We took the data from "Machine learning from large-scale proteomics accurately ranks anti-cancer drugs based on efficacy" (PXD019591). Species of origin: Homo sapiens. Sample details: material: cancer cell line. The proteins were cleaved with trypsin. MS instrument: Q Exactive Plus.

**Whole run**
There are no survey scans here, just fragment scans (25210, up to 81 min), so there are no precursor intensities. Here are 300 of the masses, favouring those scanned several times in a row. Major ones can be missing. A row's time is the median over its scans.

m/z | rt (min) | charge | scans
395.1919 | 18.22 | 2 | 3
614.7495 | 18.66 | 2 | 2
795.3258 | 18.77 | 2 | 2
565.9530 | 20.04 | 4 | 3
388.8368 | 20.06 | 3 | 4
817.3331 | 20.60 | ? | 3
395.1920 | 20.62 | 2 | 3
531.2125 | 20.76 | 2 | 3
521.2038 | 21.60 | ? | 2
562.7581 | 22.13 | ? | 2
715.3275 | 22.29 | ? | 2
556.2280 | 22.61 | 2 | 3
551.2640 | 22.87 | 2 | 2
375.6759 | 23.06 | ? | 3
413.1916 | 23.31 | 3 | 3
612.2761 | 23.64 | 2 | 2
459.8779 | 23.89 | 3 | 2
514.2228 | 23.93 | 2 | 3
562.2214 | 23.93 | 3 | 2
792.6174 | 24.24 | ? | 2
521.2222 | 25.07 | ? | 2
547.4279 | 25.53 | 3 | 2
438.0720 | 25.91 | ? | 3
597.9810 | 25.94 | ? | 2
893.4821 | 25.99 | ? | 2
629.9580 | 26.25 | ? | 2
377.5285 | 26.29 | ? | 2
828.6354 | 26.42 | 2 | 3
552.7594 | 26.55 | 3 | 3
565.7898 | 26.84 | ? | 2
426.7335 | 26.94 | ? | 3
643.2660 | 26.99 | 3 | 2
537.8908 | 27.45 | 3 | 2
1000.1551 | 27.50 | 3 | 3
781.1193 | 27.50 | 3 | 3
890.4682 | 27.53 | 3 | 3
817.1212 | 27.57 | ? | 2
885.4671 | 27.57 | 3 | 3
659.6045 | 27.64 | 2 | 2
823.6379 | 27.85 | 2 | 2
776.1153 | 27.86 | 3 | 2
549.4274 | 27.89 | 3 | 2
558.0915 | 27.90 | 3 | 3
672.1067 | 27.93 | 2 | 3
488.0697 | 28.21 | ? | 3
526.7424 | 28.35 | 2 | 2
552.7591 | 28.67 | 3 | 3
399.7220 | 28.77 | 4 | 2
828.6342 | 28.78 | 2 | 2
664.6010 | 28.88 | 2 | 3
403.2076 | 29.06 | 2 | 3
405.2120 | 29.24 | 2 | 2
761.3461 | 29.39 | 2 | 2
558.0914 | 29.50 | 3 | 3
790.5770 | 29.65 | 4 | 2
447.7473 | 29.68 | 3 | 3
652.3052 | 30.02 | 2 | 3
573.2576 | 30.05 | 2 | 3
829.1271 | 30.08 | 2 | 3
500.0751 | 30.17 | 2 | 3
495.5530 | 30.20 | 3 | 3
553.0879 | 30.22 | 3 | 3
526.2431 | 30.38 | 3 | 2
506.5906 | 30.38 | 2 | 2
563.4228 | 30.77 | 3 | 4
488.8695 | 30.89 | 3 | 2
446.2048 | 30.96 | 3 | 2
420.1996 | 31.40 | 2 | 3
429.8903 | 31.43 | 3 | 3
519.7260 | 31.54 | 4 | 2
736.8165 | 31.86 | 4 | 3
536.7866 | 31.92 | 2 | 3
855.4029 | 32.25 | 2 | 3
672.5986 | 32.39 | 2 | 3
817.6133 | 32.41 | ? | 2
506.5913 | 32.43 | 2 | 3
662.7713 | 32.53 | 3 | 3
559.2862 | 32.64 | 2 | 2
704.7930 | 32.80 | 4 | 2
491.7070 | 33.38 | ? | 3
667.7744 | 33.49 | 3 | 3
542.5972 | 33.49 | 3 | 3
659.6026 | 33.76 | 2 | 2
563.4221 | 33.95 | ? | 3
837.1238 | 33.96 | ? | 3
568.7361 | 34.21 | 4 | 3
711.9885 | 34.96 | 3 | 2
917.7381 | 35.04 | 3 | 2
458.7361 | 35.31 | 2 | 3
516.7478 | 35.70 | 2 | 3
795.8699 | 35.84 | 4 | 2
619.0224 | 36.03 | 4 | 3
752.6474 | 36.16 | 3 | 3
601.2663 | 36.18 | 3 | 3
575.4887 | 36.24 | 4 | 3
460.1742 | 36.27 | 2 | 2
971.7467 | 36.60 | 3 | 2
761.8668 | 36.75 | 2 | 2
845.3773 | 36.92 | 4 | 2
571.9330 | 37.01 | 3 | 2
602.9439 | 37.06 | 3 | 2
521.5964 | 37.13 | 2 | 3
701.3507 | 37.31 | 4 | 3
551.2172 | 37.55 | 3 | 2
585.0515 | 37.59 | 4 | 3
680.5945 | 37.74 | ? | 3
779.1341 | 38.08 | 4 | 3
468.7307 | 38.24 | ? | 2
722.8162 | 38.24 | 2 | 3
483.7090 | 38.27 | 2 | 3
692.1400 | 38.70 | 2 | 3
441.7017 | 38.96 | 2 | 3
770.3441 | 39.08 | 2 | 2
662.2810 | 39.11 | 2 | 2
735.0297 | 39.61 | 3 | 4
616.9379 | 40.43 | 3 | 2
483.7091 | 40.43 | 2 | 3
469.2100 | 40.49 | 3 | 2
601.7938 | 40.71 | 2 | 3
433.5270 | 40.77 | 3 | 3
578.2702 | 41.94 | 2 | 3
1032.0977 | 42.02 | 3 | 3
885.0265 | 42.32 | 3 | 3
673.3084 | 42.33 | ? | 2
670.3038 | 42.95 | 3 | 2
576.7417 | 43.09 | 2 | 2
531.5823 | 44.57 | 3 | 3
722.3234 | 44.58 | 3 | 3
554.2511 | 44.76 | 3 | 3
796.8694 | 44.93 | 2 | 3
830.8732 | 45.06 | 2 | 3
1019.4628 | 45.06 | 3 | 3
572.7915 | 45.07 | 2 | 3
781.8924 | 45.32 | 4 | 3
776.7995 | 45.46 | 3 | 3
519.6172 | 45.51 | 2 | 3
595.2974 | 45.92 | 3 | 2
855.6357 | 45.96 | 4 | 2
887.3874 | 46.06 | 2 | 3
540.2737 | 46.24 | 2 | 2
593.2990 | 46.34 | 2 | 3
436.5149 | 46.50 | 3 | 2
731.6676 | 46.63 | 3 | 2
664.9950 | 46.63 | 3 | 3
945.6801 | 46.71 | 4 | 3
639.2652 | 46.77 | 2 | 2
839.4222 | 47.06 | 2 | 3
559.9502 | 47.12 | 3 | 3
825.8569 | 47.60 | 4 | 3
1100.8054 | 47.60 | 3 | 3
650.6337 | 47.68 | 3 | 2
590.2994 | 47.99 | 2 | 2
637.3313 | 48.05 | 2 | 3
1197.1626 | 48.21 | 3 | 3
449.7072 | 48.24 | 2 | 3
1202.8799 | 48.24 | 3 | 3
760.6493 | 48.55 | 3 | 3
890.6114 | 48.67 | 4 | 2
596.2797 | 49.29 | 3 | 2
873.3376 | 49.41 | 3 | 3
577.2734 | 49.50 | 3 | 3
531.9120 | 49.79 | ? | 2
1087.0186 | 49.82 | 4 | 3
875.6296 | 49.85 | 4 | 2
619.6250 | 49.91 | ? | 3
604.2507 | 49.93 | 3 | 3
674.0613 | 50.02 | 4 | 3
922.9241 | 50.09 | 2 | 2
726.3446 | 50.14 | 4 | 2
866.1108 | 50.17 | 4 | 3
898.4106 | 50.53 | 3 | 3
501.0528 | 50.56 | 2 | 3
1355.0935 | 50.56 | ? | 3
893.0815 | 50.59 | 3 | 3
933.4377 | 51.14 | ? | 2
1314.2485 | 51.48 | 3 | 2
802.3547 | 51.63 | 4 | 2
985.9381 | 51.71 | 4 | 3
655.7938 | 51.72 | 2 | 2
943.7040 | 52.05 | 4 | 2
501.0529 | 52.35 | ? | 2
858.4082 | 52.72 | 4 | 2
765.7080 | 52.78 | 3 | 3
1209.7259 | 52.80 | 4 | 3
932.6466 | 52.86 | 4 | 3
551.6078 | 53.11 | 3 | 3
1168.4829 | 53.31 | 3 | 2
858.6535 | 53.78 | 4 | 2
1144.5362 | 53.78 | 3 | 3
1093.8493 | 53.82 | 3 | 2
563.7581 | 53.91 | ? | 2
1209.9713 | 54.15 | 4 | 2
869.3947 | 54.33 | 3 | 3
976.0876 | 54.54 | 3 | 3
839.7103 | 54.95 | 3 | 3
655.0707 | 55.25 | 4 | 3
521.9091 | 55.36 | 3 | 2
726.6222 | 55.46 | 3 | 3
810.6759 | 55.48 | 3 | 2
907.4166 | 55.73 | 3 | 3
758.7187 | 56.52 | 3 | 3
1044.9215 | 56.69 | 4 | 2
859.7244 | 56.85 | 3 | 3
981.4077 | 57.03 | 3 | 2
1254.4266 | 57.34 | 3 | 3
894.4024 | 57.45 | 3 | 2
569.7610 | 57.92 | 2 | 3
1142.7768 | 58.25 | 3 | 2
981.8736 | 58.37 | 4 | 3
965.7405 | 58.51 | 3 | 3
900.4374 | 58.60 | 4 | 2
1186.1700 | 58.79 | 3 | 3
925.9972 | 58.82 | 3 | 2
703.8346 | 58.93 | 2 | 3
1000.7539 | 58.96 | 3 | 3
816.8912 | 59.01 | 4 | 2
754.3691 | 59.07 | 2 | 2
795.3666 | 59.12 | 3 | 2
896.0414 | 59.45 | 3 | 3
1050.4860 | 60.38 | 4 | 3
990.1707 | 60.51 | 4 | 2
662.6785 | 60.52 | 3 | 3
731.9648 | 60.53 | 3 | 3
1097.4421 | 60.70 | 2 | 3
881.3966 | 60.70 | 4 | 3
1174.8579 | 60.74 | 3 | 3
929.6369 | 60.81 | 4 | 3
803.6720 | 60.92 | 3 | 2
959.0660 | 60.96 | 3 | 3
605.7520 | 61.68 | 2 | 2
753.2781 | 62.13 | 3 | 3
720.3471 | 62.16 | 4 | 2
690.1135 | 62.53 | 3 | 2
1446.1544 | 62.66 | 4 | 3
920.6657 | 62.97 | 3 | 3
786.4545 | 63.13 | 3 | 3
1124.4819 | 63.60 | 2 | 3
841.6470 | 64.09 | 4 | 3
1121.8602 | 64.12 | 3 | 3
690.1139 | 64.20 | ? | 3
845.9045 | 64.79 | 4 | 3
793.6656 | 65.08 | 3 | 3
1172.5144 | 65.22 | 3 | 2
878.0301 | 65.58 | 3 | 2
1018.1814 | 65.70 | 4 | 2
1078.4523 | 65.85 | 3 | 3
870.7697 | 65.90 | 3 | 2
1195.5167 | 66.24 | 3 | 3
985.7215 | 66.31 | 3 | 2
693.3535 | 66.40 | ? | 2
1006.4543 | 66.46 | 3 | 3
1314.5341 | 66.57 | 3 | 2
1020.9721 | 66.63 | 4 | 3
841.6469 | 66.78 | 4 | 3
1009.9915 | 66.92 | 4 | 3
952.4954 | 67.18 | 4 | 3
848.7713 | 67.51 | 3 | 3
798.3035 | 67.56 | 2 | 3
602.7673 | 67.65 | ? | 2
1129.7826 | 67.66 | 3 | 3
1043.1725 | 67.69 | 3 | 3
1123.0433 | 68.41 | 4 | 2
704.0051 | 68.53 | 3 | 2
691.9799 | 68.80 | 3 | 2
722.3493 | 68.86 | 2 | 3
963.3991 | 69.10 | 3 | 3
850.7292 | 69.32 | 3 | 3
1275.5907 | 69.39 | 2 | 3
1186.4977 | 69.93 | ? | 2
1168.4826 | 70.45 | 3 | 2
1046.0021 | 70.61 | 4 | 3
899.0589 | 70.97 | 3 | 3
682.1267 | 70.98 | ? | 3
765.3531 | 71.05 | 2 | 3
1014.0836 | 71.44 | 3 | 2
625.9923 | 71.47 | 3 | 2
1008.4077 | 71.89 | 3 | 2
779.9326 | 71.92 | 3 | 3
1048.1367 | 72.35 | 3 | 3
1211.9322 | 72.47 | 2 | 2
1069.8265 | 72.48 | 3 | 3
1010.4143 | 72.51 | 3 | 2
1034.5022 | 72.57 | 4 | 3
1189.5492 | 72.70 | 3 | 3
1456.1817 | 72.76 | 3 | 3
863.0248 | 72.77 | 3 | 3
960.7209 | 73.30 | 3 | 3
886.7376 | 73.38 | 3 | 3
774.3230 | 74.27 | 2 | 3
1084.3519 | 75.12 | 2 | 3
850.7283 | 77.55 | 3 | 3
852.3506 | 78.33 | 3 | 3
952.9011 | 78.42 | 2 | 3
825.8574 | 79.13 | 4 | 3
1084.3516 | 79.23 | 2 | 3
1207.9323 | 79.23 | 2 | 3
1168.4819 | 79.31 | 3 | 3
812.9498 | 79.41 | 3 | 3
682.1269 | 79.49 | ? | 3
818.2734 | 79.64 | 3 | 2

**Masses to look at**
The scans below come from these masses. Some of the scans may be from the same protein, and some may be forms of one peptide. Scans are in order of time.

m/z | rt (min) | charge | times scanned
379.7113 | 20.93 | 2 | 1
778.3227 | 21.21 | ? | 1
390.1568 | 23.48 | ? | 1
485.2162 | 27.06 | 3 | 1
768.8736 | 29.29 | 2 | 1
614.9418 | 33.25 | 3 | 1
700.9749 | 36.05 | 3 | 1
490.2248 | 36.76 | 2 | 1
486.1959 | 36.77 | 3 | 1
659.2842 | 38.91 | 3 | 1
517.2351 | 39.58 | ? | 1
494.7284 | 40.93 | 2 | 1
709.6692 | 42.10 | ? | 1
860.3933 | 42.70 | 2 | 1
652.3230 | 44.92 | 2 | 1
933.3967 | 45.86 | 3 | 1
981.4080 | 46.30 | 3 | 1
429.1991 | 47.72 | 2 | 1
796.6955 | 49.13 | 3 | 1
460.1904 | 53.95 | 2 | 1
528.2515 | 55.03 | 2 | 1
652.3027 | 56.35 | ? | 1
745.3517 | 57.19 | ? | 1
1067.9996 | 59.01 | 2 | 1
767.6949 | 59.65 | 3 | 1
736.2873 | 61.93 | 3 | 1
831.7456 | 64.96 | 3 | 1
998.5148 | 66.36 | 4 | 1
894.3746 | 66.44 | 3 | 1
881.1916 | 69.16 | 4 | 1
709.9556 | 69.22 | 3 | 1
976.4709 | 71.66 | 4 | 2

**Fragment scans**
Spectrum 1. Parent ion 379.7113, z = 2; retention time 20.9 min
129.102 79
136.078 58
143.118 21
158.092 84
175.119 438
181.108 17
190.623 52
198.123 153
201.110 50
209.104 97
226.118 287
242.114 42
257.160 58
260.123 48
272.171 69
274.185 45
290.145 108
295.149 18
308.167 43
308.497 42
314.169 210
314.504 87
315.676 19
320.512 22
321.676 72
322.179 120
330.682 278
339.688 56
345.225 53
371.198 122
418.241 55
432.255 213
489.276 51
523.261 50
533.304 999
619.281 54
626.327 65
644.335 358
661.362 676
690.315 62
Candidate: PQTSAVR - 0.99
From: General transcription factor II-I (GTF2I, P78347)
Ion assignments: 158.092 -> y1-NH3, 175.119 -> y1, 198.123 -> a2, 226.118 -> b2, 242.114 -> internal TSA-H2O, 257.160 -> y2-NH3, 260.123 -> internal TSA, 274.185 -> y2, 322.179 -> y6-H2O(2+), 345.225 -> y3, 371.198 -> precursor-NH3(2+), 432.255 -> y4, 533.304 -> y5, 644.335 -> y6-NH3, 661.362 -> y6

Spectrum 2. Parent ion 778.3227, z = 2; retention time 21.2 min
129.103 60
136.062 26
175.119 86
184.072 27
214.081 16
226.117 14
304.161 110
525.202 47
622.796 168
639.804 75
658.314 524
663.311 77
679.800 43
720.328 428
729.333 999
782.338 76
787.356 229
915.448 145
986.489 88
Candidate: SGS[Phospho]GGGSAKEPQEER - 0.60; or S[Phospho]GSGGGSAKEPQEER - 0.40
Localization is not certain.
From: Serine/threonine-protein kinase WNK1 (WNK1, Q9H4A3)
Ion assignments (top candidate): 175.119 -> y1, 214.081 -> b3-H3PO4, 226.117 -> internal PQ, 304.161 -> y2, 622.796 -> y12(2+), 658.314 -> y5, 729.333 -> precursor-H3PO4(2+), 787.356 -> y6, 915.448 -> y7, 986.489 -> y8

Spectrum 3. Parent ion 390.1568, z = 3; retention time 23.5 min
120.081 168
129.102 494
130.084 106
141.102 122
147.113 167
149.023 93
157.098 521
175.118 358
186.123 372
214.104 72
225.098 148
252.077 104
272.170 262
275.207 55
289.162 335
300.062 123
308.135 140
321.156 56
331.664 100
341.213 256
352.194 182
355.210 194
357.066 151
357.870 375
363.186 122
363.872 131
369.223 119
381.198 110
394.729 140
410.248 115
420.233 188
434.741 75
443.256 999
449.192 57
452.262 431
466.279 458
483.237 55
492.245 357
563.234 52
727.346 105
Candidate: SHTLS[Phospho]GGC[Carbamidomethyl]GGR - 0.45; or SHT[Phospho]LSGGC[Carbamidomethyl]GGR - 0.40
Localization is not certain.
From: Insulin receptor substrate 2 (IRS2, Q9Y4H2)
Ion assignments (top candidate): 175.118 -> y1, 225.098 -> b2, 289.162 -> y3, 308.135 -> b3-H2O, 449.192 -> y4, 563.234 -> y6

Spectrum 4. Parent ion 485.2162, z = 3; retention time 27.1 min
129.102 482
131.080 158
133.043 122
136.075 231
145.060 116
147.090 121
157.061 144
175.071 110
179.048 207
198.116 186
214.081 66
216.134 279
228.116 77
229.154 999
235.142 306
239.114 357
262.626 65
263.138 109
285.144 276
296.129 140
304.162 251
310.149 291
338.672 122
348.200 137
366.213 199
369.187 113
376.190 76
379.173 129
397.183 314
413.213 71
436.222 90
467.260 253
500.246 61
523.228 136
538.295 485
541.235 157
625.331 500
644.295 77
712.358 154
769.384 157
Candidate: SKS[Phospho]QSSGSSATHPI - 0.60; or SKSQS[Phospho]SGSSATHPI - 0.20; or SKSQSS[Phospho]GSSATHPI - 0.10; or S[Phospho]KSQSSGSSATHPI - 0.05
Localization is not certain.
From: Insulin receptor substrate 2 (IRS2, Q9Y4H2)
Ion assignments (top candidate): 145.060 -> internal SG, 157.061 -> internal SS-H2O, 175.071 -> internal SS, 216.134 -> b2, 229.154 -> y2, 239.114 -> internal TH, 304.162 -> y6-H2O(2+), 310.149 -> internal ATH, 348.200 -> y3-H2O, 366.213 -> y3, 376.190 -> y8-H2O(2+), 397.183 -> internal SATH, 413.213 -> b4-H3PO4, 467.260 -> y4, 500.246 -> b5-H3PO4, 538.295 -> y5, 625.331 -> y6, 644.295 -> b7-H3PO4, 712.358 -> y7, 769.384 -> y8

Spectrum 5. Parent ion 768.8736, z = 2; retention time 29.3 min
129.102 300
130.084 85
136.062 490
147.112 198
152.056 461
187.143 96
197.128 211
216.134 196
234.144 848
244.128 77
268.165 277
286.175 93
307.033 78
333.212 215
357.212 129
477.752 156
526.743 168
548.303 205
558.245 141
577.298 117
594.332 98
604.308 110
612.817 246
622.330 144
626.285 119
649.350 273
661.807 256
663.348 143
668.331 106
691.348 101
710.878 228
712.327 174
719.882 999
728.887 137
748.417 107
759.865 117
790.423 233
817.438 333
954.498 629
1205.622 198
Candidate: ITAAQHS[Phospho]VTGSAVSK - 0.99
From: Phosphatidylinositol-binding clathrin assembly protein (PICALM, Q13492)
Ion assignments: 129.102 -> y1-H2O, 130.084 -> y1-NH3, 147.112 -> y1, 187.143 -> a2, 197.128 -> b2-H2O, 216.134 -> y2-H2O, 234.144 -> y2, 244.128 -> internal TAA, 268.165 -> b3-H2O, 286.175 -> b3, 333.212 -> y3, 357.212 -> b4, 477.752 -> y10-H3PO4(2+), 526.743 -> y10(2+), 548.303 -> y6, 558.245 -> b11-H2O(2+), 577.298 -> y12-H3PO4(2+), 594.332 -> a6, 612.817 -> y13-H3PO4(2+), 622.330 -> b6, 626.285 -> y12(2+), 649.350 -> y7, 661.807 -> y13(2+), 663.348 -> y14-H3PO4(2+), 691.348 -> b7-H3PO4, 712.327 -> y14(2+), 719.882 -> precursor-H3PO4(2+), 748.417 -> y8, 759.865 -> precursor-H2O(2+), 790.423 -> b8-H3PO4, 817.438 -> y9-H3PO4, 954.498 -> y10-H3PO4, 1205.622 -> b13-H3PO4

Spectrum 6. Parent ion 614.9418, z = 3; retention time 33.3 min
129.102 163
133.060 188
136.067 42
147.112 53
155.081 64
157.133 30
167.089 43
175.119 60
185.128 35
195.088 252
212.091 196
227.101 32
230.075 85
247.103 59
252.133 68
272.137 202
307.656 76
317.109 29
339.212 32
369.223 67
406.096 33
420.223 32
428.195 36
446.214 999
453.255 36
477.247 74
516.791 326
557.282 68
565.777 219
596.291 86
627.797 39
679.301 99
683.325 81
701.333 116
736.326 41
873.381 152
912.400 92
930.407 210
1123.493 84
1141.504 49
Candidate: HGPPGPASGDGPNLNNNNN - 0.99
From: Insulin receptor substrate 2 (IRS2, Q9Y4H2)
Ion assignments: 133.060 -> y1, 155.081 -> internal GP, 195.088 -> b2, 230.075 -> y2-NH3, 247.103 -> y2, 252.133 -> internal GPP, 272.137 -> b6(2+), 307.656 -> b7(2+), 317.109 -> internal SGDG, 420.223 -> internal PPGPA, 428.195 -> b10-H2O(2+), 446.214 -> b5, 596.291 -> b7-H2O, 627.797 -> b14(2+), 683.325 -> b8-H2O, 701.333 -> b8, 873.381 -> b10, 912.400 -> b11-H2O, 930.407 -> b11, 1123.493 -> b13-H2O, 1141.504 -> b13

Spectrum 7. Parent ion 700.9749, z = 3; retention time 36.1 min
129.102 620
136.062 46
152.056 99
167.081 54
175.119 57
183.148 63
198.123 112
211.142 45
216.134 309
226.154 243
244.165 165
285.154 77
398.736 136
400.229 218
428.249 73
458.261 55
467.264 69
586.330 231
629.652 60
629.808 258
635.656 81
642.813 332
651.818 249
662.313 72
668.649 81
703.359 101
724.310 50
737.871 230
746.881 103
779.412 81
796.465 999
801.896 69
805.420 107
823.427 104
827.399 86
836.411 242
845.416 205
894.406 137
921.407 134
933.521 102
Candidate: SKS[Phospho]QSS[Phospho]GSSATHPISVPGAR - 0.25; or SKS[Phospho]QSSGSS[Phospho]ATHPISVPGAR - 0.20; or SKS[Phospho]QSSGS[Phospho]SATHPISVPGAR - 0.20; or SKS[Phospho]QSSGSSAT[Phospho]HPISVPGAR - 0.05
Localization is not certain.
From: Insulin receptor substrate 2 (IRS2, Q9Y4H2), if the peptide is right
Ion assignments (top candidate): 175.119 -> y1, 183.148 -> internal PI-CO, 198.123 -> b2-H2O, 211.142 -> internal PI, 216.134 -> b2, 285.154 -> b3-H3PO4, 398.736 -> y8(2+), 400.229 -> y4, 458.261 -> y9-H2O(2+), 467.264 -> y9(2+), 586.330 -> y6, 703.359 -> y15-H3PO4(2+), 746.881 -> y16-H3PO4(2+), 796.465 -> y8, 894.406 -> y18-H3PO4(2+), 933.521 -> y9

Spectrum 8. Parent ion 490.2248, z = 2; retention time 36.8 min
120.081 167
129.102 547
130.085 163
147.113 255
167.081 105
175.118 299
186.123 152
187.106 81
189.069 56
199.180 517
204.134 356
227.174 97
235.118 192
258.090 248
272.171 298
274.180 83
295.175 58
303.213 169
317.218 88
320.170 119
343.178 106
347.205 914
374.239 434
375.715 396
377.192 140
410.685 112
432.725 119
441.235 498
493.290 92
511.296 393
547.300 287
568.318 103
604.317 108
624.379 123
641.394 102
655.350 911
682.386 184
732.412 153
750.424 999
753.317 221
Candidate: MGS[Phospho]LHGLGK - 0.99
From: Polycomb group protein ASXL1 (ASXL1, Q8IXJ9)
Ion assignments: 129.102 -> y1-H2O, 130.085 -> y1-NH3, 147.113 -> y1, 186.123 -> y2-H2O, 187.106 -> y2-NH3, 189.069 -> b2, 204.134 -> y2, 258.090 -> b3-H3PO4, 317.218 -> y3, 347.205 -> y7-H3PO4(2+), 374.239 -> y4, 375.715 -> y8-H3PO4(2+), 441.235 -> precursor-H3PO4(2+), 511.296 -> y5, 624.379 -> y6, 750.424 -> y8-H3PO4

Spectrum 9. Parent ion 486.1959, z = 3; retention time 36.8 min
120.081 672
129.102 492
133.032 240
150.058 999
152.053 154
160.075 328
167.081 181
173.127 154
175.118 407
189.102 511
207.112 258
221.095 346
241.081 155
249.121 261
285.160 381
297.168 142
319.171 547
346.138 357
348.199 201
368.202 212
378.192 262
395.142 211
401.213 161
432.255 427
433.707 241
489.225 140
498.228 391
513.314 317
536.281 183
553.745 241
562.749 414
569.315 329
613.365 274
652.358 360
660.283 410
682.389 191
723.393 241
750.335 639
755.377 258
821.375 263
Candidate: S[Phospho]FEEEGEHLGSR - 0.99
From: Oxysterol-binding protein-related protein 1 (OSBPL1A, Q9BXW6)
Ion assignments: 120.081 -> imm F, 175.118 -> y1, 285.160 -> y5(2+), 319.171 -> y3, 346.138 -> b3-H3PO4, 378.192 -> y7(2+), 432.255 -> y4, 433.707 -> y8-H2O(2+), 498.228 -> y9-H2O(2+), 562.749 -> y10-H2O(2+), 569.315 -> y5, 755.377 -> y7

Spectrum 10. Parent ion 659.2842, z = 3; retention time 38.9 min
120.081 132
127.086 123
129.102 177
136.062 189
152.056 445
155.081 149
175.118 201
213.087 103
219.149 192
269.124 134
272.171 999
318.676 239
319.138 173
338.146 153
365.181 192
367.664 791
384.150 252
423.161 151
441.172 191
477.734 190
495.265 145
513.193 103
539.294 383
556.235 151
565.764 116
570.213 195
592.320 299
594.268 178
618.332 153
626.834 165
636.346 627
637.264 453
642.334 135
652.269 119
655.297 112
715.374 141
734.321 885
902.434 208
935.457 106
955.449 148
Candidate: SSEGGVGVGPGGGDEPPTS[Phospho]PR - 0.85; or SSEGGVGVGPGGGDEPPT[Phospho]SPR - 0.05
Localization is not certain.
From: Insulin receptor substrate 2 (IRS2, Q9Y4H2)
Ion assignments (top candidate): 127.086 -> internal GP-CO, 155.081 -> internal GP, 175.118 -> y1, 269.124 -> internal GPGG, 272.171 -> y2, 318.676 -> y6-H3PO4(2+), 319.138 -> y5(2+), 367.664 -> y6(2+), 384.150 -> internal PGGGD, 513.193 -> internal PGGGDE, 539.294 -> y5-H3PO4, 556.235 -> b7-H2O, 636.346 -> y6-H3PO4, 637.264 -> y5, 652.269 -> y13(2+), 655.297 -> b8-H2O, 734.321 -> y6

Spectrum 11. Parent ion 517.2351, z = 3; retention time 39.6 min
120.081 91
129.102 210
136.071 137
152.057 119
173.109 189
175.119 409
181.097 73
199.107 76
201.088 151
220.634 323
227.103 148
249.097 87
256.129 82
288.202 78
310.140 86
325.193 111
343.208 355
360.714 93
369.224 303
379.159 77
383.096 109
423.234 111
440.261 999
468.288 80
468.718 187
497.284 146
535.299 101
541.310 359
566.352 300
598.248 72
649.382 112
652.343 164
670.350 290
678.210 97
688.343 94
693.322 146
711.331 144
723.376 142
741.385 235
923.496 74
Candidate: S[Phospho]NTPESIAETPPAR - 0.55; or SNT[Phospho]PESIAETPPAR - 0.40
Localization is not certain.
From: Insulin receptor substrate 2 (IRS2, Q9Y4H2)
Ion assignments (top candidate): 175.119 -> y1, 181.097 -> internal TP-H2O, 199.107 -> internal TP, 201.088 -> internal AE, 220.634 -> y4(2+), 227.103 -> internal PE, 343.208 -> y3, 383.096 -> b3, 423.234 -> y4-NH3, 440.261 -> y4, 541.310 -> y5, 598.248 -> b6-H3PO4, 652.343 -> y6-H2O, 670.350 -> y6, 678.210 -> b6-H2O, 711.331 -> b7-H3PO4, 723.376 -> y7-H2O, 741.385 -> y7, 923.496 -> y9-H2O

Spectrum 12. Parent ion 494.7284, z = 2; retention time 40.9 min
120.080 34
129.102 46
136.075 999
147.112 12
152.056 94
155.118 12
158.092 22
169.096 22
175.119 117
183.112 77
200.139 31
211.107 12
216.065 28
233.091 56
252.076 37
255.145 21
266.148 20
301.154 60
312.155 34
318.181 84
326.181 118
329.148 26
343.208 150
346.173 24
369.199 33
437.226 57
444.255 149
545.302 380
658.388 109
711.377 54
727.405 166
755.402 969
Candidate: YS[Phospho]LTTPAR - 0.99
From: Insulin receptor substrate 2 (IRS2, Q9Y4H2)
Ion assignments: 136.075 -> imm Y, 158.092 -> y1-NH3, 169.096 -> internal PA, 175.119 -> y1, 233.091 -> b2-H3PO4, 326.181 -> y3-NH3, 343.208 -> y3, 346.173 -> b3-H3PO4, 444.255 -> y4, 545.302 -> y5, 658.388 -> y6, 727.405 -> y7-H3PO4

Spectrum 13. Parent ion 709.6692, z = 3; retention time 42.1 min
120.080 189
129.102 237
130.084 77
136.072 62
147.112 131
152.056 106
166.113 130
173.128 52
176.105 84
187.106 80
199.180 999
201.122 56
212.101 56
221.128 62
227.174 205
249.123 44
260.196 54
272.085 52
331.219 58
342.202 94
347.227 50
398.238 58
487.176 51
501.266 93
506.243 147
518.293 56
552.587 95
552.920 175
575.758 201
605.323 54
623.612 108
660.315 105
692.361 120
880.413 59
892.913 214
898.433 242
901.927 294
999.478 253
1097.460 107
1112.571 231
Candidate: LIDSSGSASVLTHS[Phospho]SSGNSLK - 0.70; or LIDSSGSASVLT[Phospho]HSSSGNSLK - 0.15; or LIDSSGSASVLTHSS[Phospho]SGNSLK - 0.10
Localization is not certain.
From: Oxysterol-binding protein-related protein 9 (OSBPL9, Q96SU4)
Ion assignments (top candidate): 129.102 -> y1-H2O, 130.084 -> y1-NH3, 147.112 -> y1, 173.128 -> internal SL-CO, 187.106 -> internal SV, 199.180 -> a2, 201.122 -> internal SL, 227.174 -> b2, 260.196 -> y2, 342.202 -> b3, 347.227 -> y3, 501.266 -> y5-NH3, 518.293 -> y5, 605.323 -> y6, 660.315 -> b7, 692.361 -> y7, 898.433 -> y9-H3PO4, 901.927 -> y19-H3PO4(2+), 999.478 -> y10-H3PO4, 1097.460 -> y10, 1112.571 -> y11-H3PO4

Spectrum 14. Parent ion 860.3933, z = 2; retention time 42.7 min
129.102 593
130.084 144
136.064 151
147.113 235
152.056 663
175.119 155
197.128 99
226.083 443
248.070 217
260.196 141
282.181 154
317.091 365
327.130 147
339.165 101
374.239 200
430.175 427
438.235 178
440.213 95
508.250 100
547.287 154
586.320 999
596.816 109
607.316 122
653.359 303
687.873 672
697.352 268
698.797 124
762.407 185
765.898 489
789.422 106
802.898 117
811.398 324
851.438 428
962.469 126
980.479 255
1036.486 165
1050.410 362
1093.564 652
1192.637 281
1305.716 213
Candidate: SC[Carbamidomethyl]S[Phospho]LVLEHQPDNIK - 0.99
From: Peptidyl-prolyl cis-trans isomerase FKBP8 (FKBP8, Q14318)
Ion assignments: 129.102 -> y1-H2O, 130.084 -> y1-NH3, 147.113 -> y1, 248.070 -> b2, 260.196 -> y2, 317.091 -> b3-H3PO4, 327.130 -> internal PDN, 374.239 -> y3, 430.175 -> b4-H3PO4, 440.213 -> internal PDNI, 508.250 -> internal LEHQ, 547.287 -> y9(2+), 586.320 -> y5, 596.816 -> y10(2+), 653.359 -> y11(2+), 687.873 -> y12-H3PO4(2+), 697.352 -> y6-NH3, 811.398 -> precursor-H3PO4(2+), 851.438 -> y7, 962.469 -> y8-H2O, 980.479 -> y8, 1036.486 -> b9-H3PO4, 1093.564 -> y9, 1192.637 -> y10, 1305.716 -> y11

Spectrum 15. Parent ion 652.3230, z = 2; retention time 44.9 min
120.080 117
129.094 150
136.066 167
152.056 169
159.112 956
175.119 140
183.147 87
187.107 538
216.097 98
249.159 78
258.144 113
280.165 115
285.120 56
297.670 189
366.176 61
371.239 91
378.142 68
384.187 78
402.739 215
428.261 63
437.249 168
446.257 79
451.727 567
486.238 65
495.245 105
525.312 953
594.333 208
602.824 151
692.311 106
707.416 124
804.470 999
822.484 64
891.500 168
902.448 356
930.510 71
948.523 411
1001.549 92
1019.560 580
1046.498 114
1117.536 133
Candidate: SVAGSPLS[Phospho]PGPVR - 0.99
From: Insulin receptor substrate 2 (IRS2, Q9Y4H2)
Ion assignments: 159.112 -> a2, 175.119 -> y1, 187.107 -> b2, 216.097 -> internal AGS, 258.144 -> b3, 297.670 -> y6-H3PO4(2+), 371.239 -> y3, 378.142 -> internal PLS[Phospho], 384.187 -> b5-H2O, 402.739 -> y8-H3PO4(2+), 428.261 -> y4, 446.257 -> y9-H3PO4(2+), 451.727 -> y8(2+), 486.238 -> y9-H2O(2+), 495.245 -> y9(2+), 525.312 -> y5, 692.311 -> y6, 707.416 -> y7-H3PO4, 804.470 -> y8-H3PO4, 891.500 -> y9-H3PO4, 902.448 -> y8, 948.523 -> y10-H3PO4, 1019.560 -> y11-H3PO4, 1046.498 -> y10, 1117.536 -> y11

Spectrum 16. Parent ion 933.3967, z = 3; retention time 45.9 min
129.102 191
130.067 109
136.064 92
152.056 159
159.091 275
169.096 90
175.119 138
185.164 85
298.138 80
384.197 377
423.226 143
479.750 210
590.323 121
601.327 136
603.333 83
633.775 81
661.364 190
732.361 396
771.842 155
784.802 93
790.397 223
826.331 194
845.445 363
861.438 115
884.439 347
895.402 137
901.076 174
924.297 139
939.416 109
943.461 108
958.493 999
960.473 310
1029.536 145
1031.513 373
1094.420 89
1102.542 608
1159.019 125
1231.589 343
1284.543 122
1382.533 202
Candidate: VIGQDHDFS[Phospho]ESSEEEAPAEASSGALR - 0.40; or VIGQDHDFSES[Phospho]SEEEAPAEASSGALR - 0.25; or VIGQDHDFSESS[Phospho]EEEAPAEASSGALR - 0.20
Localization is not certain.
From: Nuclear autoantigen Sp-100 (SP100, P23497)
Ion assignments (top candidate): 175.119 -> y1, 185.164 -> a2, 298.138 -> internal EAP, 479.750 -> y10(2+), 590.323 -> y6, 661.364 -> y7, 790.397 -> y8, 861.438 -> y9, 895.402 -> b8-NH3, 958.493 -> y10, 1029.536 -> y11, 1284.543 -> b12-H3PO4, 1382.533 -> b12

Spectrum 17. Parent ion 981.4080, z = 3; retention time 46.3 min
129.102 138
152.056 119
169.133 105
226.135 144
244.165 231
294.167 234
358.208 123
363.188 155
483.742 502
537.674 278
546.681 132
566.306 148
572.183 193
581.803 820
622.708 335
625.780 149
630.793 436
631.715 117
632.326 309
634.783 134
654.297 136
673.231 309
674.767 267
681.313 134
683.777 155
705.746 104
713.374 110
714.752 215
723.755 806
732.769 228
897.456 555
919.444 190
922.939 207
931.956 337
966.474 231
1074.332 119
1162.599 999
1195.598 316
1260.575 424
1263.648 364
Candidate: RHS[Phospho]S[Phospho]ETFSSTTTVTPVS[Phospho]PSFAHNPK - 0.30; or RHS[Phospho]SETFS[Phospho]STTTVTPVS[Phospho]PSFAHNPK - 0.20; or RHS[Phospho]SET[Phospho]FSSTTTVTPVS[Phospho]PSFAHNPK - 0.10; or RHSS[Phospho]ETFS[Phospho]STTTVTPVS[Phospho]PSFAHNPK - 0.10
Localization is not certain.
From: Insulin receptor substrate 2 (IRS2, Q9Y4H2), if the peptide is right
Ion assignments (top candidate): 129.102 -> y1-H2O, 244.165 -> y2, 294.167 -> b2, 358.208 -> y3, 363.188 -> b3-H3PO4, 483.742 -> y9-H3PO4(2+), 537.674 -> b8-H2O(2+), 546.681 -> b8(2+), 566.306 -> y5, 581.803 -> y11-H3PO4(2+), 630.793 -> y11(2+), 631.715 -> b10-H2O(2+), 632.326 -> y12-H3PO4(2+), 654.297 -> internal PSFAHN, 681.313 -> y12(2+), 713.374 -> y6, 732.769 -> b12-H2O(2+), 897.456 -> y8, 966.474 -> y9-H3PO4, 1162.599 -> y11-H3PO4, 1260.575 -> y11, 1263.648 -> y12-H3PO4

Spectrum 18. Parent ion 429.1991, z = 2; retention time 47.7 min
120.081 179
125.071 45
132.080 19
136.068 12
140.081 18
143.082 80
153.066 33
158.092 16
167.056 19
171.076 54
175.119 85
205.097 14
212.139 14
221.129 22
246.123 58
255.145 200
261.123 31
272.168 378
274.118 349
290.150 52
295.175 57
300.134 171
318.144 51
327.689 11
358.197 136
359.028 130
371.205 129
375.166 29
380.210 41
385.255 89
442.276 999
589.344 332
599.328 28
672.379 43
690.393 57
Candidate: S[Phospho]TFGIPR - 0.85; or ST[Phospho]FGIPR - 0.10
Localization is not certain.
From: General transcription factor II-I (GTF2I, P78347)
Ion assignments (top candidate): 120.081 -> imm F, 158.092 -> y1-NH3, 171.076 -> b2-H3PO4, 175.119 -> y1, 205.097 -> internal FG, 255.145 -> y2-NH3, 272.168 -> y2, 295.175 -> y5(2+), 318.144 -> b3-H3PO4, 375.166 -> b4-H3PO4, 380.210 -> precursor-H3PO4(2+), 385.255 -> y3, 442.276 -> y4, 589.344 -> y5, 672.379 -> y6-H2O, 690.393 -> y6

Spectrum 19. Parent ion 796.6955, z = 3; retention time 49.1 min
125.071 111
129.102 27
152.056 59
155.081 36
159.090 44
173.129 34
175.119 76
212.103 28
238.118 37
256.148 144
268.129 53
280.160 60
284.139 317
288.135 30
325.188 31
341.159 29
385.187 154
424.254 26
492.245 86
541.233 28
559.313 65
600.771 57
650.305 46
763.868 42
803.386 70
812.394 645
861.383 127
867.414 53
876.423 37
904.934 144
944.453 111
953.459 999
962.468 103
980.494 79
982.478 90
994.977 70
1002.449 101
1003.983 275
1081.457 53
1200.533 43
Candidate: PWTPGQPGGLVGC[Carbamidomethyl]PGSGGS[Phospho]PMRR - 0.75; or PWTPGQPGGLVGC[Carbamidomethyl]PGS[Phospho]GGSPMRR - 0.15
Localization is not certain.
From: Insulin receptor substrate 2 (IRS2, Q9Y4H2)
Ion assignments (top candidate): 155.081 -> internal PG, 159.090 -> imm W, 175.119 -> y1, 212.103 -> internal PGG, 280.160 -> y4(2+), 284.139 -> b2, 288.135 -> internal WT, 325.188 -> internal PGGL, 385.187 -> b3, 424.254 -> internal PGGLV, 492.245 -> y10-H3PO4(2+), 541.233 -> y10(2+), 559.313 -> y4, 600.771 -> y12-H3PO4(2+), 763.868 -> y16-H3PO4(2+), 803.386 -> b8-H2O, 812.394 -> y17-H3PO4(2+), 861.383 -> y17(2+), 876.423 -> y18-H3PO4(2+), 904.934 -> y19-H3PO4(2+), 953.459 -> y20-H3PO4(2+), 1002.449 -> y20(2+), 1003.983 -> y21-H3PO4(2+), 1081.457 -> y10, 1200.533 -> y12-H3PO4

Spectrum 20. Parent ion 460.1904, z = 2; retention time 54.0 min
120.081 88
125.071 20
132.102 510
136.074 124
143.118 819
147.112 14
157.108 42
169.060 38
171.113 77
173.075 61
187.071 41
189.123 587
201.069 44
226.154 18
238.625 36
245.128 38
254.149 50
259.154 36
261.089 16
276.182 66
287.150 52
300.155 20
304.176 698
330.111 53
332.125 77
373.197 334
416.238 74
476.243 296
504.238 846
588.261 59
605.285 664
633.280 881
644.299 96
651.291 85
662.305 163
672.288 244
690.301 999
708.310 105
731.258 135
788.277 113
Candidate: RFS[Phospho]MEGI - 0.99
From: Fasciculation and elongation protein zeta-1 (FEZ1, Q99689) (or a close relative)
Ion assignments: 120.081 -> imm F, 132.102 -> y1, 169.060 -> internal EG-H2O, 171.113 -> y2-H2O, 187.071 -> internal EG, 189.123 -> y2, 261.089 -> internal ME, 276.182 -> a2, 287.150 -> b2-NH3, 300.155 -> y3-H2O, 304.176 -> b2, 373.197 -> b3-H3PO4, 504.238 -> b4-H3PO4, 633.280 -> b5-H3PO4, 690.301 -> b6-H3PO4, 731.258 -> b5, 788.277 -> b6

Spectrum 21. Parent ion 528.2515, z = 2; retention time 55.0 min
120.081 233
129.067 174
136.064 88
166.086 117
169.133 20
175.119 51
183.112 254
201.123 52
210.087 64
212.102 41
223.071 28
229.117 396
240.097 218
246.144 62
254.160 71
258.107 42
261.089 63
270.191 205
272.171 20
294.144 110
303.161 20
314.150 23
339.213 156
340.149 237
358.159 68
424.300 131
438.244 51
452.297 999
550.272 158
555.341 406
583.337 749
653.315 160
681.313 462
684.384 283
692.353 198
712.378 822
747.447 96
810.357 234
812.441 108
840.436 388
Candidate: RLS[Phospho]LMEQV - 0.99
From: Insulin receptor substrate 2 (IRS2, Q9Y4H2)
Ion assignments: 229.117 -> y2-NH3, 240.097 -> internal EQ-H2O, 246.144 -> y2, 258.107 -> internal EQ, 261.089 -> internal ME, 270.191 -> b2, 339.213 -> b3-H3PO4, 358.159 -> y3-NH3, 452.297 -> b4-H3PO4, 550.272 -> b4, 583.337 -> b5-H3PO4, 653.315 -> a5, 681.313 -> b5, 712.378 -> b6-H3PO4, 810.357 -> b6, 840.436 -> b7-H3PO4

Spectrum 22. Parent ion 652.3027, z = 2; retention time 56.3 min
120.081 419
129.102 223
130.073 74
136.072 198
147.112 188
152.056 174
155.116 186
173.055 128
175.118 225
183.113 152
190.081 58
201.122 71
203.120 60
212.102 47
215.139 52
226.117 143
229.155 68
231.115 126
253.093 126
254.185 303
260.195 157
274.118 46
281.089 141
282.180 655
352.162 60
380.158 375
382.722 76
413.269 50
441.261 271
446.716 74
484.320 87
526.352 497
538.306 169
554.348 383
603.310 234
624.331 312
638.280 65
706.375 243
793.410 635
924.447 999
Candidate: S[Phospho]LVMSGPYELK - 0.99
From: Interleukin-1 beta (IL1B, P01584)
Ion assignments: 129.102 -> y1-H2O, 147.112 -> y1, 183.113 -> b2-H3PO4, 203.120 -> internal VM-CO, 231.115 -> internal VM, 253.093 -> a2, 260.195 -> y2, 281.089 -> b2, 282.180 -> b3-H3PO4, 352.162 -> a3, 380.158 -> b3, 603.310 -> precursor-H3PO4(2+), 706.375 -> y6, 793.410 -> y7, 924.447 -> y8

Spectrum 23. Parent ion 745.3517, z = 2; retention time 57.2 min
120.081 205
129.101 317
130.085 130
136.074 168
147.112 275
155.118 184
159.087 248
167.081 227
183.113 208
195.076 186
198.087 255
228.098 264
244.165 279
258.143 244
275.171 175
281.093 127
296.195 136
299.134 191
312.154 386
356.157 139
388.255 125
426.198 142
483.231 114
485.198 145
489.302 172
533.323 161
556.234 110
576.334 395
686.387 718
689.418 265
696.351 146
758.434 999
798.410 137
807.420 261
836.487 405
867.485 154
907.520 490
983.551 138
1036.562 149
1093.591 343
Candidate: TGS[Phospho]AGEAFLSTIQK - 0.80; or T[Phospho]GSAGEAFLSTIQK - 0.15
Localization is not certain.
From: Isoform 2 of AP-4 complex accessory subunit Tepsin (TEPSIN, Q96N21-2)
Ion assignments (top candidate): 120.081 -> imm F, 129.101 -> y1-H2O, 130.085 -> y1-NH3, 147.112 -> y1, 228.098 -> b3-H3PO4, 258.143 -> y2-NH3, 275.171 -> y2, 299.134 -> b4-H3PO4, 356.157 -> b5-H3PO4, 388.255 -> y3, 485.198 -> b6-H3PO4, 489.302 -> y4, 556.234 -> b7-H3PO4, 576.334 -> y5, 689.418 -> y6, 836.487 -> y7, 907.520 -> y8, 1036.562 -> y9, 1093.591 -> y10

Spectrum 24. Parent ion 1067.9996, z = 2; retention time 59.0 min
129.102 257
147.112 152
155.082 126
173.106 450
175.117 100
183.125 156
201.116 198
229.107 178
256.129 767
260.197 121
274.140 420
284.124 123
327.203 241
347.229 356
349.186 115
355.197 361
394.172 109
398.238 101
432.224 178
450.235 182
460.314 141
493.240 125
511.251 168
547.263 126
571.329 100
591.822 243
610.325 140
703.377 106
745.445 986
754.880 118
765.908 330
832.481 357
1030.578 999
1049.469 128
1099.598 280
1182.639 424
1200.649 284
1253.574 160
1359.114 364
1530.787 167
Candidate: TATVSS[Phospho]PLTS[Phospho]PTSPSTLSLK - 0.65; or TATVS[Phospho]SPLTS[Phospho]PTSPSTLSLK - 0.30
Localization is not certain.
From: Bridging integrator 2 (BIN2, Q9UBW5)
Ion assignments (top candidate): 129.102 -> y1-H2O, 147.112 -> y1, 155.082 -> b2-H2O, 256.129 -> b3-H2O, 260.197 -> y2, 274.140 -> b3, 347.229 -> y3, 355.197 -> b4-H2O, 460.314 -> y4, 745.445 -> y7, 754.880 -> y14(2+), 832.481 -> y8, 1030.578 -> y10, 1099.598 -> y11-H3PO4, 1200.649 -> y12-H3PO4

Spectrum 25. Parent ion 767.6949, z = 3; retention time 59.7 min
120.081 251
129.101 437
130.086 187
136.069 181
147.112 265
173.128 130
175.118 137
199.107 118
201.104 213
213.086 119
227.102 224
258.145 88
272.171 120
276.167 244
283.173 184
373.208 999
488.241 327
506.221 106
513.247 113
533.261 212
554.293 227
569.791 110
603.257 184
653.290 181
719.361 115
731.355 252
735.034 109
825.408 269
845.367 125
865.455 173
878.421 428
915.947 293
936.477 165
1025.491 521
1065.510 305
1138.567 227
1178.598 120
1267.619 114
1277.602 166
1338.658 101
Candidate: AGS[Phospho]LKDPDVAELFFKDDPEK - 0.99
From: Isoform 2 of Serine/threonine-protein kinase TAO2 (TAOK2, Q9UL54-2) (or a close relative)
Ion assignments: 120.081 -> imm F, 129.101 -> y1-H2O, 130.086 -> y1-NH3, 147.112 -> y1, 199.107 -> internal PE-CO, 213.086 -> internal DP, 227.102 -> internal PE, 258.145 -> y2-H2O, 373.208 -> y3, 488.241 -> y4, 506.221 -> internal FKDD, 513.247 -> y8(2+), 533.261 -> b11-H3PO4(2+), 554.293 -> b6-H3PO4, 569.791 -> y9(2+), 603.257 -> y5, 719.361 -> y12(2+), 731.355 -> y6, 735.034 -> precursor-H3PO4(3+), 825.408 -> y14(2+), 865.455 -> b9-H3PO4, 878.421 -> y7, 915.947 -> b17-H3PO4(2+), 936.477 -> b10-H3PO4, 1025.491 -> y8, 1065.510 -> b11-H3PO4, 1138.567 -> y9, 1178.598 -> b12-H3PO4, 1267.619 -> y10, 1338.658 -> y11

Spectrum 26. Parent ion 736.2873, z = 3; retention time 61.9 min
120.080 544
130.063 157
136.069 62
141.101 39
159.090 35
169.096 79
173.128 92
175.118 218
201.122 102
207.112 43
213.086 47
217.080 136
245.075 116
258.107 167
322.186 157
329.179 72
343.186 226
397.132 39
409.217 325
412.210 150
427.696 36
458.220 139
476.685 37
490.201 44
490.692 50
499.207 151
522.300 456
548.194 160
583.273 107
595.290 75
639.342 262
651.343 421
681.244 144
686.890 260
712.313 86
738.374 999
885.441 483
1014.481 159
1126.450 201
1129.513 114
Candidate: RWS[Phospho]GNES[Phospho]TDEFSELSFR - 0.75; or RWS[Phospho]GNEST[Phospho]DEFSELSFR - 0.20
Localization is not certain.
From: Leucine-rich repeat and calponin homology domain-containing protein 4 (LRCH4, O75427)
Ion assignments (top candidate): 120.080 -> imm F, 159.090 -> imm W, 173.128 -> internal LS-CO, 175.118 -> y1, 201.122 -> internal LS, 217.080 -> internal TD, 245.075 -> internal DE, 322.186 -> y2, 343.186 -> b2, 397.132 -> b6-NH3(2+), 409.217 -> y3, 412.210 -> b3-H3PO4, 522.300 -> y4, 548.194 -> b9-H3PO4(2+), 583.273 -> b5-H3PO4, 651.343 -> y5, 681.244 -> b5, 712.313 -> b6-H3PO4, 738.374 -> y6, 885.441 -> y7, 1014.481 -> y8, 1129.513 -> y9

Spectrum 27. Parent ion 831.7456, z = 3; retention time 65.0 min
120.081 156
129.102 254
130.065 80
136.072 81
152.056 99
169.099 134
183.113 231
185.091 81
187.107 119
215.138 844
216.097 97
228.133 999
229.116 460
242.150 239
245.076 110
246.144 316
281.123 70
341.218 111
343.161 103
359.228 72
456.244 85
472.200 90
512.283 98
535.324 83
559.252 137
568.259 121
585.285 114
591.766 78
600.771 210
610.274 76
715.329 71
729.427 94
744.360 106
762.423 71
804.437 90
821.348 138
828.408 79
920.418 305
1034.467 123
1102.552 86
Candidate: KINSS[Phospho]PNVNTTASGVEDLNIIQV - 0.75; or KINS[Phospho]SPNVNTTASGVEDLNIIQV - 0.15
Localization is not certain.
From: General transcription factor II-I (GTF2I, P78347)
Ion assignments (top candidate): 216.097 -> internal ASG, 228.133 -> y2-H2O, 229.116 -> y2-NH3, 246.144 -> y2, 341.218 -> y3-H2O, 343.161 -> internal DLN, 359.228 -> y3, 456.244 -> internal DLNI, 472.200 -> internal EDLN, 512.283 -> b5-H3PO4, 559.252 -> b10-H2O(2+), 568.259 -> b10(2+), 610.274 -> b11-NH3(2+), 821.348 -> b7, 920.418 -> b8, 1034.467 -> b9

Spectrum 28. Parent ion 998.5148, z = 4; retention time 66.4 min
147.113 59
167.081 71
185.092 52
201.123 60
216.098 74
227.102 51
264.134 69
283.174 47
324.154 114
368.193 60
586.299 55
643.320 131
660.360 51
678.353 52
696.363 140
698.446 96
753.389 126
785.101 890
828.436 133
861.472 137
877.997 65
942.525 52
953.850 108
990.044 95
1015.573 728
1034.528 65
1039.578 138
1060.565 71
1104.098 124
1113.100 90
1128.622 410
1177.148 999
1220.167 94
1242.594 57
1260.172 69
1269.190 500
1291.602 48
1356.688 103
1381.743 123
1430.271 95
Candidate: GGTLGGGTLGPPS[Phospho]PPGAPSPPEPGGEIELVFRPHPLLVEK - 0.30; or GGTLGGGT[Phospho]LGPPSPPGAPSPPEPGGEIELVFRPHPLLVEK - 0.25
Localization is not certain.
From: E3 ubiquitin-protein ligase RING1 (RING1, Q06587), if the peptide is right
Ion assignments (top candidate): 147.113 -> y1, 167.081 -> internal PS-H2O, 185.092 -> internal PS, 216.098 -> b3, 227.102 -> internal PE, 324.154 -> internal PPE, 368.193 -> b5-H2O, 696.363 -> b9-H2O, 698.446 -> y6, 753.389 -> b10-H2O, 785.101 -> y21(3+), 953.850 -> y27(3+), 1015.573 -> y18(2+), 1034.528 -> b13-H3PO4, 1128.622 -> y20(2+), 1177.148 -> y21(2+), 1269.190 -> y23(2+), 1356.688 -> b17-H3PO4, 1381.743 -> y26(2+), 1430.271 -> y27(2+)

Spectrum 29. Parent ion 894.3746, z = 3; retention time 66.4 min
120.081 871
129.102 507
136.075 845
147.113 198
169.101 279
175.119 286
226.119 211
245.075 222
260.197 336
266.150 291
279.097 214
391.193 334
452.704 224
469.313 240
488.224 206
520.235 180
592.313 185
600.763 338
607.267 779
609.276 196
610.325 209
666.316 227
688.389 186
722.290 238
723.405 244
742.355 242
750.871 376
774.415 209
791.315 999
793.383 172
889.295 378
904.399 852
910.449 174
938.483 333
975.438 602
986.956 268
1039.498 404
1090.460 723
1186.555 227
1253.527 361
Candidate: GSPPASILSEDEFYDALS[Phospho]DSESER - 0.99
From: Oxysterol-binding protein-related protein 1 (OSBPL1A, Q9BXW6)
Ion assignments: 120.081 -> imm F, 136.075 -> imm Y, 175.119 -> y1, 245.075 -> internal ED, 266.150 -> internal PPA, 279.097 -> internal YD, 391.193 -> y3, 452.704 -> y8-H3PO4(2+), 488.224 -> y9-H3PO4(2+), 520.235 -> y4, 592.313 -> b7-H2O, 607.267 -> y5, 610.325 -> b7, 722.290 -> y6, 723.405 -> b8, 791.315 -> y7-H3PO4, 889.295 -> y7, 904.399 -> y8-H3PO4, 975.438 -> y9-H3PO4, 1090.460 -> y10-H3PO4, 1253.527 -> y11-H3PO4

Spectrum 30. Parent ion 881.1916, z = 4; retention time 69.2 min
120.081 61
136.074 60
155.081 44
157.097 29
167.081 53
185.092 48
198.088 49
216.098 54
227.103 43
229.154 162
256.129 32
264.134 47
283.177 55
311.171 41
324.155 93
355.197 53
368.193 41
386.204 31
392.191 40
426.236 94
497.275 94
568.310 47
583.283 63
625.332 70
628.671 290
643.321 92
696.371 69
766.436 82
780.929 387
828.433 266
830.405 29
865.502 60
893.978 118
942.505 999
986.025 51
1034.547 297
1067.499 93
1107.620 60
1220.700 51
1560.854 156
Candidate: GGTLGGGTLGPPS[Phospho]PPGAPSPPEPGGEIELVFRPHPL - 0.80; or GGTLGGGT[Phospho]LGPPSPPGAPSPPEPGGEIELVFRPHPL - 0.10
Localization is not certain.
From: E3 ubiquitin-protein ligase RING1 (RING1, Q06587)
Ion assignments (top candidate): 120.081 -> imm F, 155.081 -> internal GP, 157.097 -> internal PS-CO, 167.081 -> internal PS-H2O, 185.092 -> internal PS, 198.088 -> b3-H2O, 216.098 -> b3, 227.103 -> internal PE, 229.154 -> y2, 256.129 -> internal APS, 311.171 -> b4-H2O, 324.155 -> internal PPE, 368.193 -> b5-H2O, 386.204 -> b5, 583.283 -> b8-H2O, 628.671 -> y17(3+), 696.371 -> b9-H2O, 766.436 -> y6, 780.929 -> y14(2+), 865.502 -> y7, 893.978 -> y16(2+), 942.505 -> y17(2+), 986.025 -> y18(2+), 1034.547 -> y19(2+), 1107.620 -> y9, 1560.854 -> y14

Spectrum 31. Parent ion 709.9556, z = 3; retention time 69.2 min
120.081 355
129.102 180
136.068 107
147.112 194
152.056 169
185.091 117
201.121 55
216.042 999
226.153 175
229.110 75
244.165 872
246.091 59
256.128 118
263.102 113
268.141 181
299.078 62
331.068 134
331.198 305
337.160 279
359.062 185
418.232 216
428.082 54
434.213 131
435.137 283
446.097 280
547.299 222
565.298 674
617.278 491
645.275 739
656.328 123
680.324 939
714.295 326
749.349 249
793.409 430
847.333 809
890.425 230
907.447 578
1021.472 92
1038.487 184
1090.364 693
Candidate: [Gln->pyro-Glu]-QRS[Phospho]PLSDY[Phospho]MNLDFSSPK - 0.85; or [Gln->pyro-Glu]-QRS[Phospho]PLS[Phospho]DYMNLDFSSPK - 0.15
Localization is not certain.
From: Insulin receptor substrate 2 (IRS2, Q9Y4H2)
Ion assignments (top candidate): 120.081 -> imm F, 129.102 -> y1-H2O, 147.112 -> y1, 185.091 -> internal SP, 216.042 -> imm Y(ph), 226.153 -> y2-H2O, 244.165 -> y2, 246.091 -> internal MN, 263.102 -> internal DF, 268.141 -> b2, 331.068 -> internal DY[Phospho]-CO, 331.198 -> y3, 337.160 -> b3-H3PO4, 359.062 -> internal DY[Phospho], 418.232 -> y4, 428.082 -> internal SDY[Phospho]-H2O, 434.213 -> b4-H3PO4, 435.137 -> b3, 446.097 -> internal SDY[Phospho], 547.299 -> b5-H3PO4, 565.298 -> y5, 617.278 -> a5, 645.275 -> b5, 680.324 -> y6, 714.295 -> b6-H2O, 749.349 -> b7-H3PO4, 793.409 -> y7, 847.333 -> b7, 890.425 -> y8-NH3, 907.447 -> y8, 1021.472 -> y9-NH3, 1038.487 -> y9, 1090.364 -> b8

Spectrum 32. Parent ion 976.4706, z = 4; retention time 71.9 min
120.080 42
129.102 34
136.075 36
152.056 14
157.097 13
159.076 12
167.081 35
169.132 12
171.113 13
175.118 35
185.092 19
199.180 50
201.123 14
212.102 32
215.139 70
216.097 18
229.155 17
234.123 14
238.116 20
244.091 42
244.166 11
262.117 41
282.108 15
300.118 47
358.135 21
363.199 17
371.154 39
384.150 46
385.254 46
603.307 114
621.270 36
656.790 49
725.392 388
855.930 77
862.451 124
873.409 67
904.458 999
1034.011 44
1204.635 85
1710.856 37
Candidate: LLPNGDYLNVS[Phospho]PSDAVTTGTPPDFFSAALHPGGEPLR - 0.40; or LLPNGDY[Phospho]LNVSPSDAVTTGTPPDFFSAALHPGGEPLR - 0.10; or LLPNGDYLNVSPS[Phospho]DAVTTGTPPDFFSAALHPGGEPLR - 0.05
Localization is not certain.
From: Insulin receptor substrate 2 (IRS2, Q9Y4H2), if the peptide is right
Ion assignments (top candidate): 120.080 -> imm F, 136.075 -> imm Y, 157.097 -> internal PS-CO, 159.076 -> internal TG, 167.081 -> internal PS-H2O, 171.113 -> internal AV, 175.118 -> y1, 185.092 -> internal PS, 199.180 -> a2, 201.123 -> internal VT, 212.102 -> internal PN, 244.091 -> internal GGE, 282.108 -> internal PSD-H2O, 300.118 -> internal PSD, 363.199 -> y7(2+), 371.154 -> internal PSDA, 384.150 -> internal PNGD, 385.254 -> y3, 603.307 -> y17(3+), 725.392 -> y7, 855.930 -> y16(2+), 862.451 -> y8, 904.458 -> y17(2+), 1034.011 -> y20(2+), 1204.635 -> y12, 1710.856 -> y16

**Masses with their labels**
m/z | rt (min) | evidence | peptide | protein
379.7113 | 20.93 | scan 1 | PQTSAVR | GTF2I
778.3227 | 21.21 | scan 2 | SGS[Phospho]GGGSAKEPQEER (site uncertain) | WNK1
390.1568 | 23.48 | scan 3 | SHTLS[Phospho]GGC[Carbamidomethyl]GGR (site uncertain) | IRS2
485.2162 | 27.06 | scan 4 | SKS[Phospho]QSSGSSATHPI (site uncertain) | IRS2
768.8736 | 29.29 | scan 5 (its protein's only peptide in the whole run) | ITAAQHS[Phospho]VTGSAVSK | PICALM (rests on one peptide)
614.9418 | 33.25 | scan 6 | HGPPGPASGDGPNLNNNNN | IRS2
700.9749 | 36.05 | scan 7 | SKS[Phospho]QSS[Phospho]GSSATHPISVPGAR (only a guess) | IRS2, if the peptide is right
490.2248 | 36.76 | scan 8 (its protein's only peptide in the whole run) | MGS[Phospho]LHGLGK | ASXL1 (rests on one peptide)
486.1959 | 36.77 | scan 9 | S[Phospho]FEEEGEHLGSR | OSBPL1A
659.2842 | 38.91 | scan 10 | SSEGGVGVGPGGGDEPPTS[Phospho]PR (site uncertain) | IRS2
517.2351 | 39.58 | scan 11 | S[Phospho]NTPESIAETPPAR (site uncertain) | IRS2
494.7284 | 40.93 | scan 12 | YS[Phospho]LTTPAR | IRS2
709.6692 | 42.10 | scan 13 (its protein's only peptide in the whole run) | LIDSSGSASVLTHS[Phospho]SSGNSLK (site uncertain) | OSBPL9 (rests on one peptide)
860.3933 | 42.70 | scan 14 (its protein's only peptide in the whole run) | SC[Carbamidomethyl]S[Phospho]LVLEHQPDNIK | FKBP8 (rests on one peptide)
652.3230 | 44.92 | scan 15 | SVAGSPLS[Phospho]PGPVR | IRS2
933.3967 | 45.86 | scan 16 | VIGQDHDFS[Phospho]ESSEEEAPAEASSGALR (site uncertain) | SP100
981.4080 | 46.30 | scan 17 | RHS[Phospho]S[Phospho]ETFSSTTTVTPVS[Phospho]PSFAHNPK (only a guess) | IRS2, if the peptide is right
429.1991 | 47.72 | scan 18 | S[Phospho]TFGIPR (site uncertain) | GTF2I
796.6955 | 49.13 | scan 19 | PWTPGQPGGLVGC[Carbamidomethyl]PGSGGS[Phospho]PMRR (site uncertain) | IRS2
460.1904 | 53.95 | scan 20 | RFS[Phospho]MEGI | FEZ1 (or a close relative)
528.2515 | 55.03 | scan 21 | RLS[Phospho]LMEQV | IRS2
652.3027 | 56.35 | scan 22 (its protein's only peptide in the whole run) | S[Phospho]LVMSGPYELK | IL1B (rests on one peptide)
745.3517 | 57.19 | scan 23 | TGS[Phospho]AGEAFLSTIQK (site uncertain) | TEPSIN
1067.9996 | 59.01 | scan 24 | TATVSS[Phospho]PLTS[Phospho]PTSPSTLSLK (site uncertain) | BIN2
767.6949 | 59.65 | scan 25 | AGS[Phospho]LKDPDVAELFFKDDPEK | TAOK2 (or a close relative)
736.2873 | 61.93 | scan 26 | RWS[Phospho]GNES[Phospho]TDEFSELSFR (site uncertain) | LRCH4
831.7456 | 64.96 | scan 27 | KINSS[Phospho]PNVNTTASGVEDLNIIQV (site uncertain) | GTF2I
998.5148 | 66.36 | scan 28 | GGTLGGGTLGPPS[Phospho]PPGAPSPPEPGGEIELVFRPHPLLVEK (only a guess) | RING1, if the peptide is right
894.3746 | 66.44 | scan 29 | GSPPASILSEDEFYDALS[Phospho]DSESER | OSBPL1A
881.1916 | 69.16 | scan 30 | GGTLGGGTLGPPS[Phospho]PPGAPSPPEPGGEIELVFRPHPL (site uncertain) | RING1
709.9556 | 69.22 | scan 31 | [Gln->pyro-Glu]-QRS[Phospho]PLSDY[Phospho]MNLDFSSPK (site uncertain) | IRS2
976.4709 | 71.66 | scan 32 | LLPNGDYLNVS[Phospho]PSDAVTTGTPPDFFSAALHPGGEPLR (only a guess) | IRS2, if the peptide is right

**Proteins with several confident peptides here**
- Scans 1, 18 and 27: 3 peptides of General transcription factor II-I (GTF2I, P78347). These scans cover residues 696-702, 784-790 and 827-849 of its 998 residues.
- Scans 3, 4, 6, 10, 11, 12, 15, 19, 21 and 31: 10 peptides of Insulin receptor substrate 2 (IRS2, Q9Y4H2). These scans cover residues 7-25, 304-317, 384-396, 402-412, 518-531, 576-583, 971-987, 1107-1114, 1185-1205 and 1219-1241 of its 1338 residues. Scans 7, 17 and 32 may belong here too.
- Scans 9 and 29: 2 peptides of Oxysterol-binding protein-related protein 1 (OSBPL1A, Q9BXW6). These scans cover residues 464-487 and 499-510 of its 950 residues.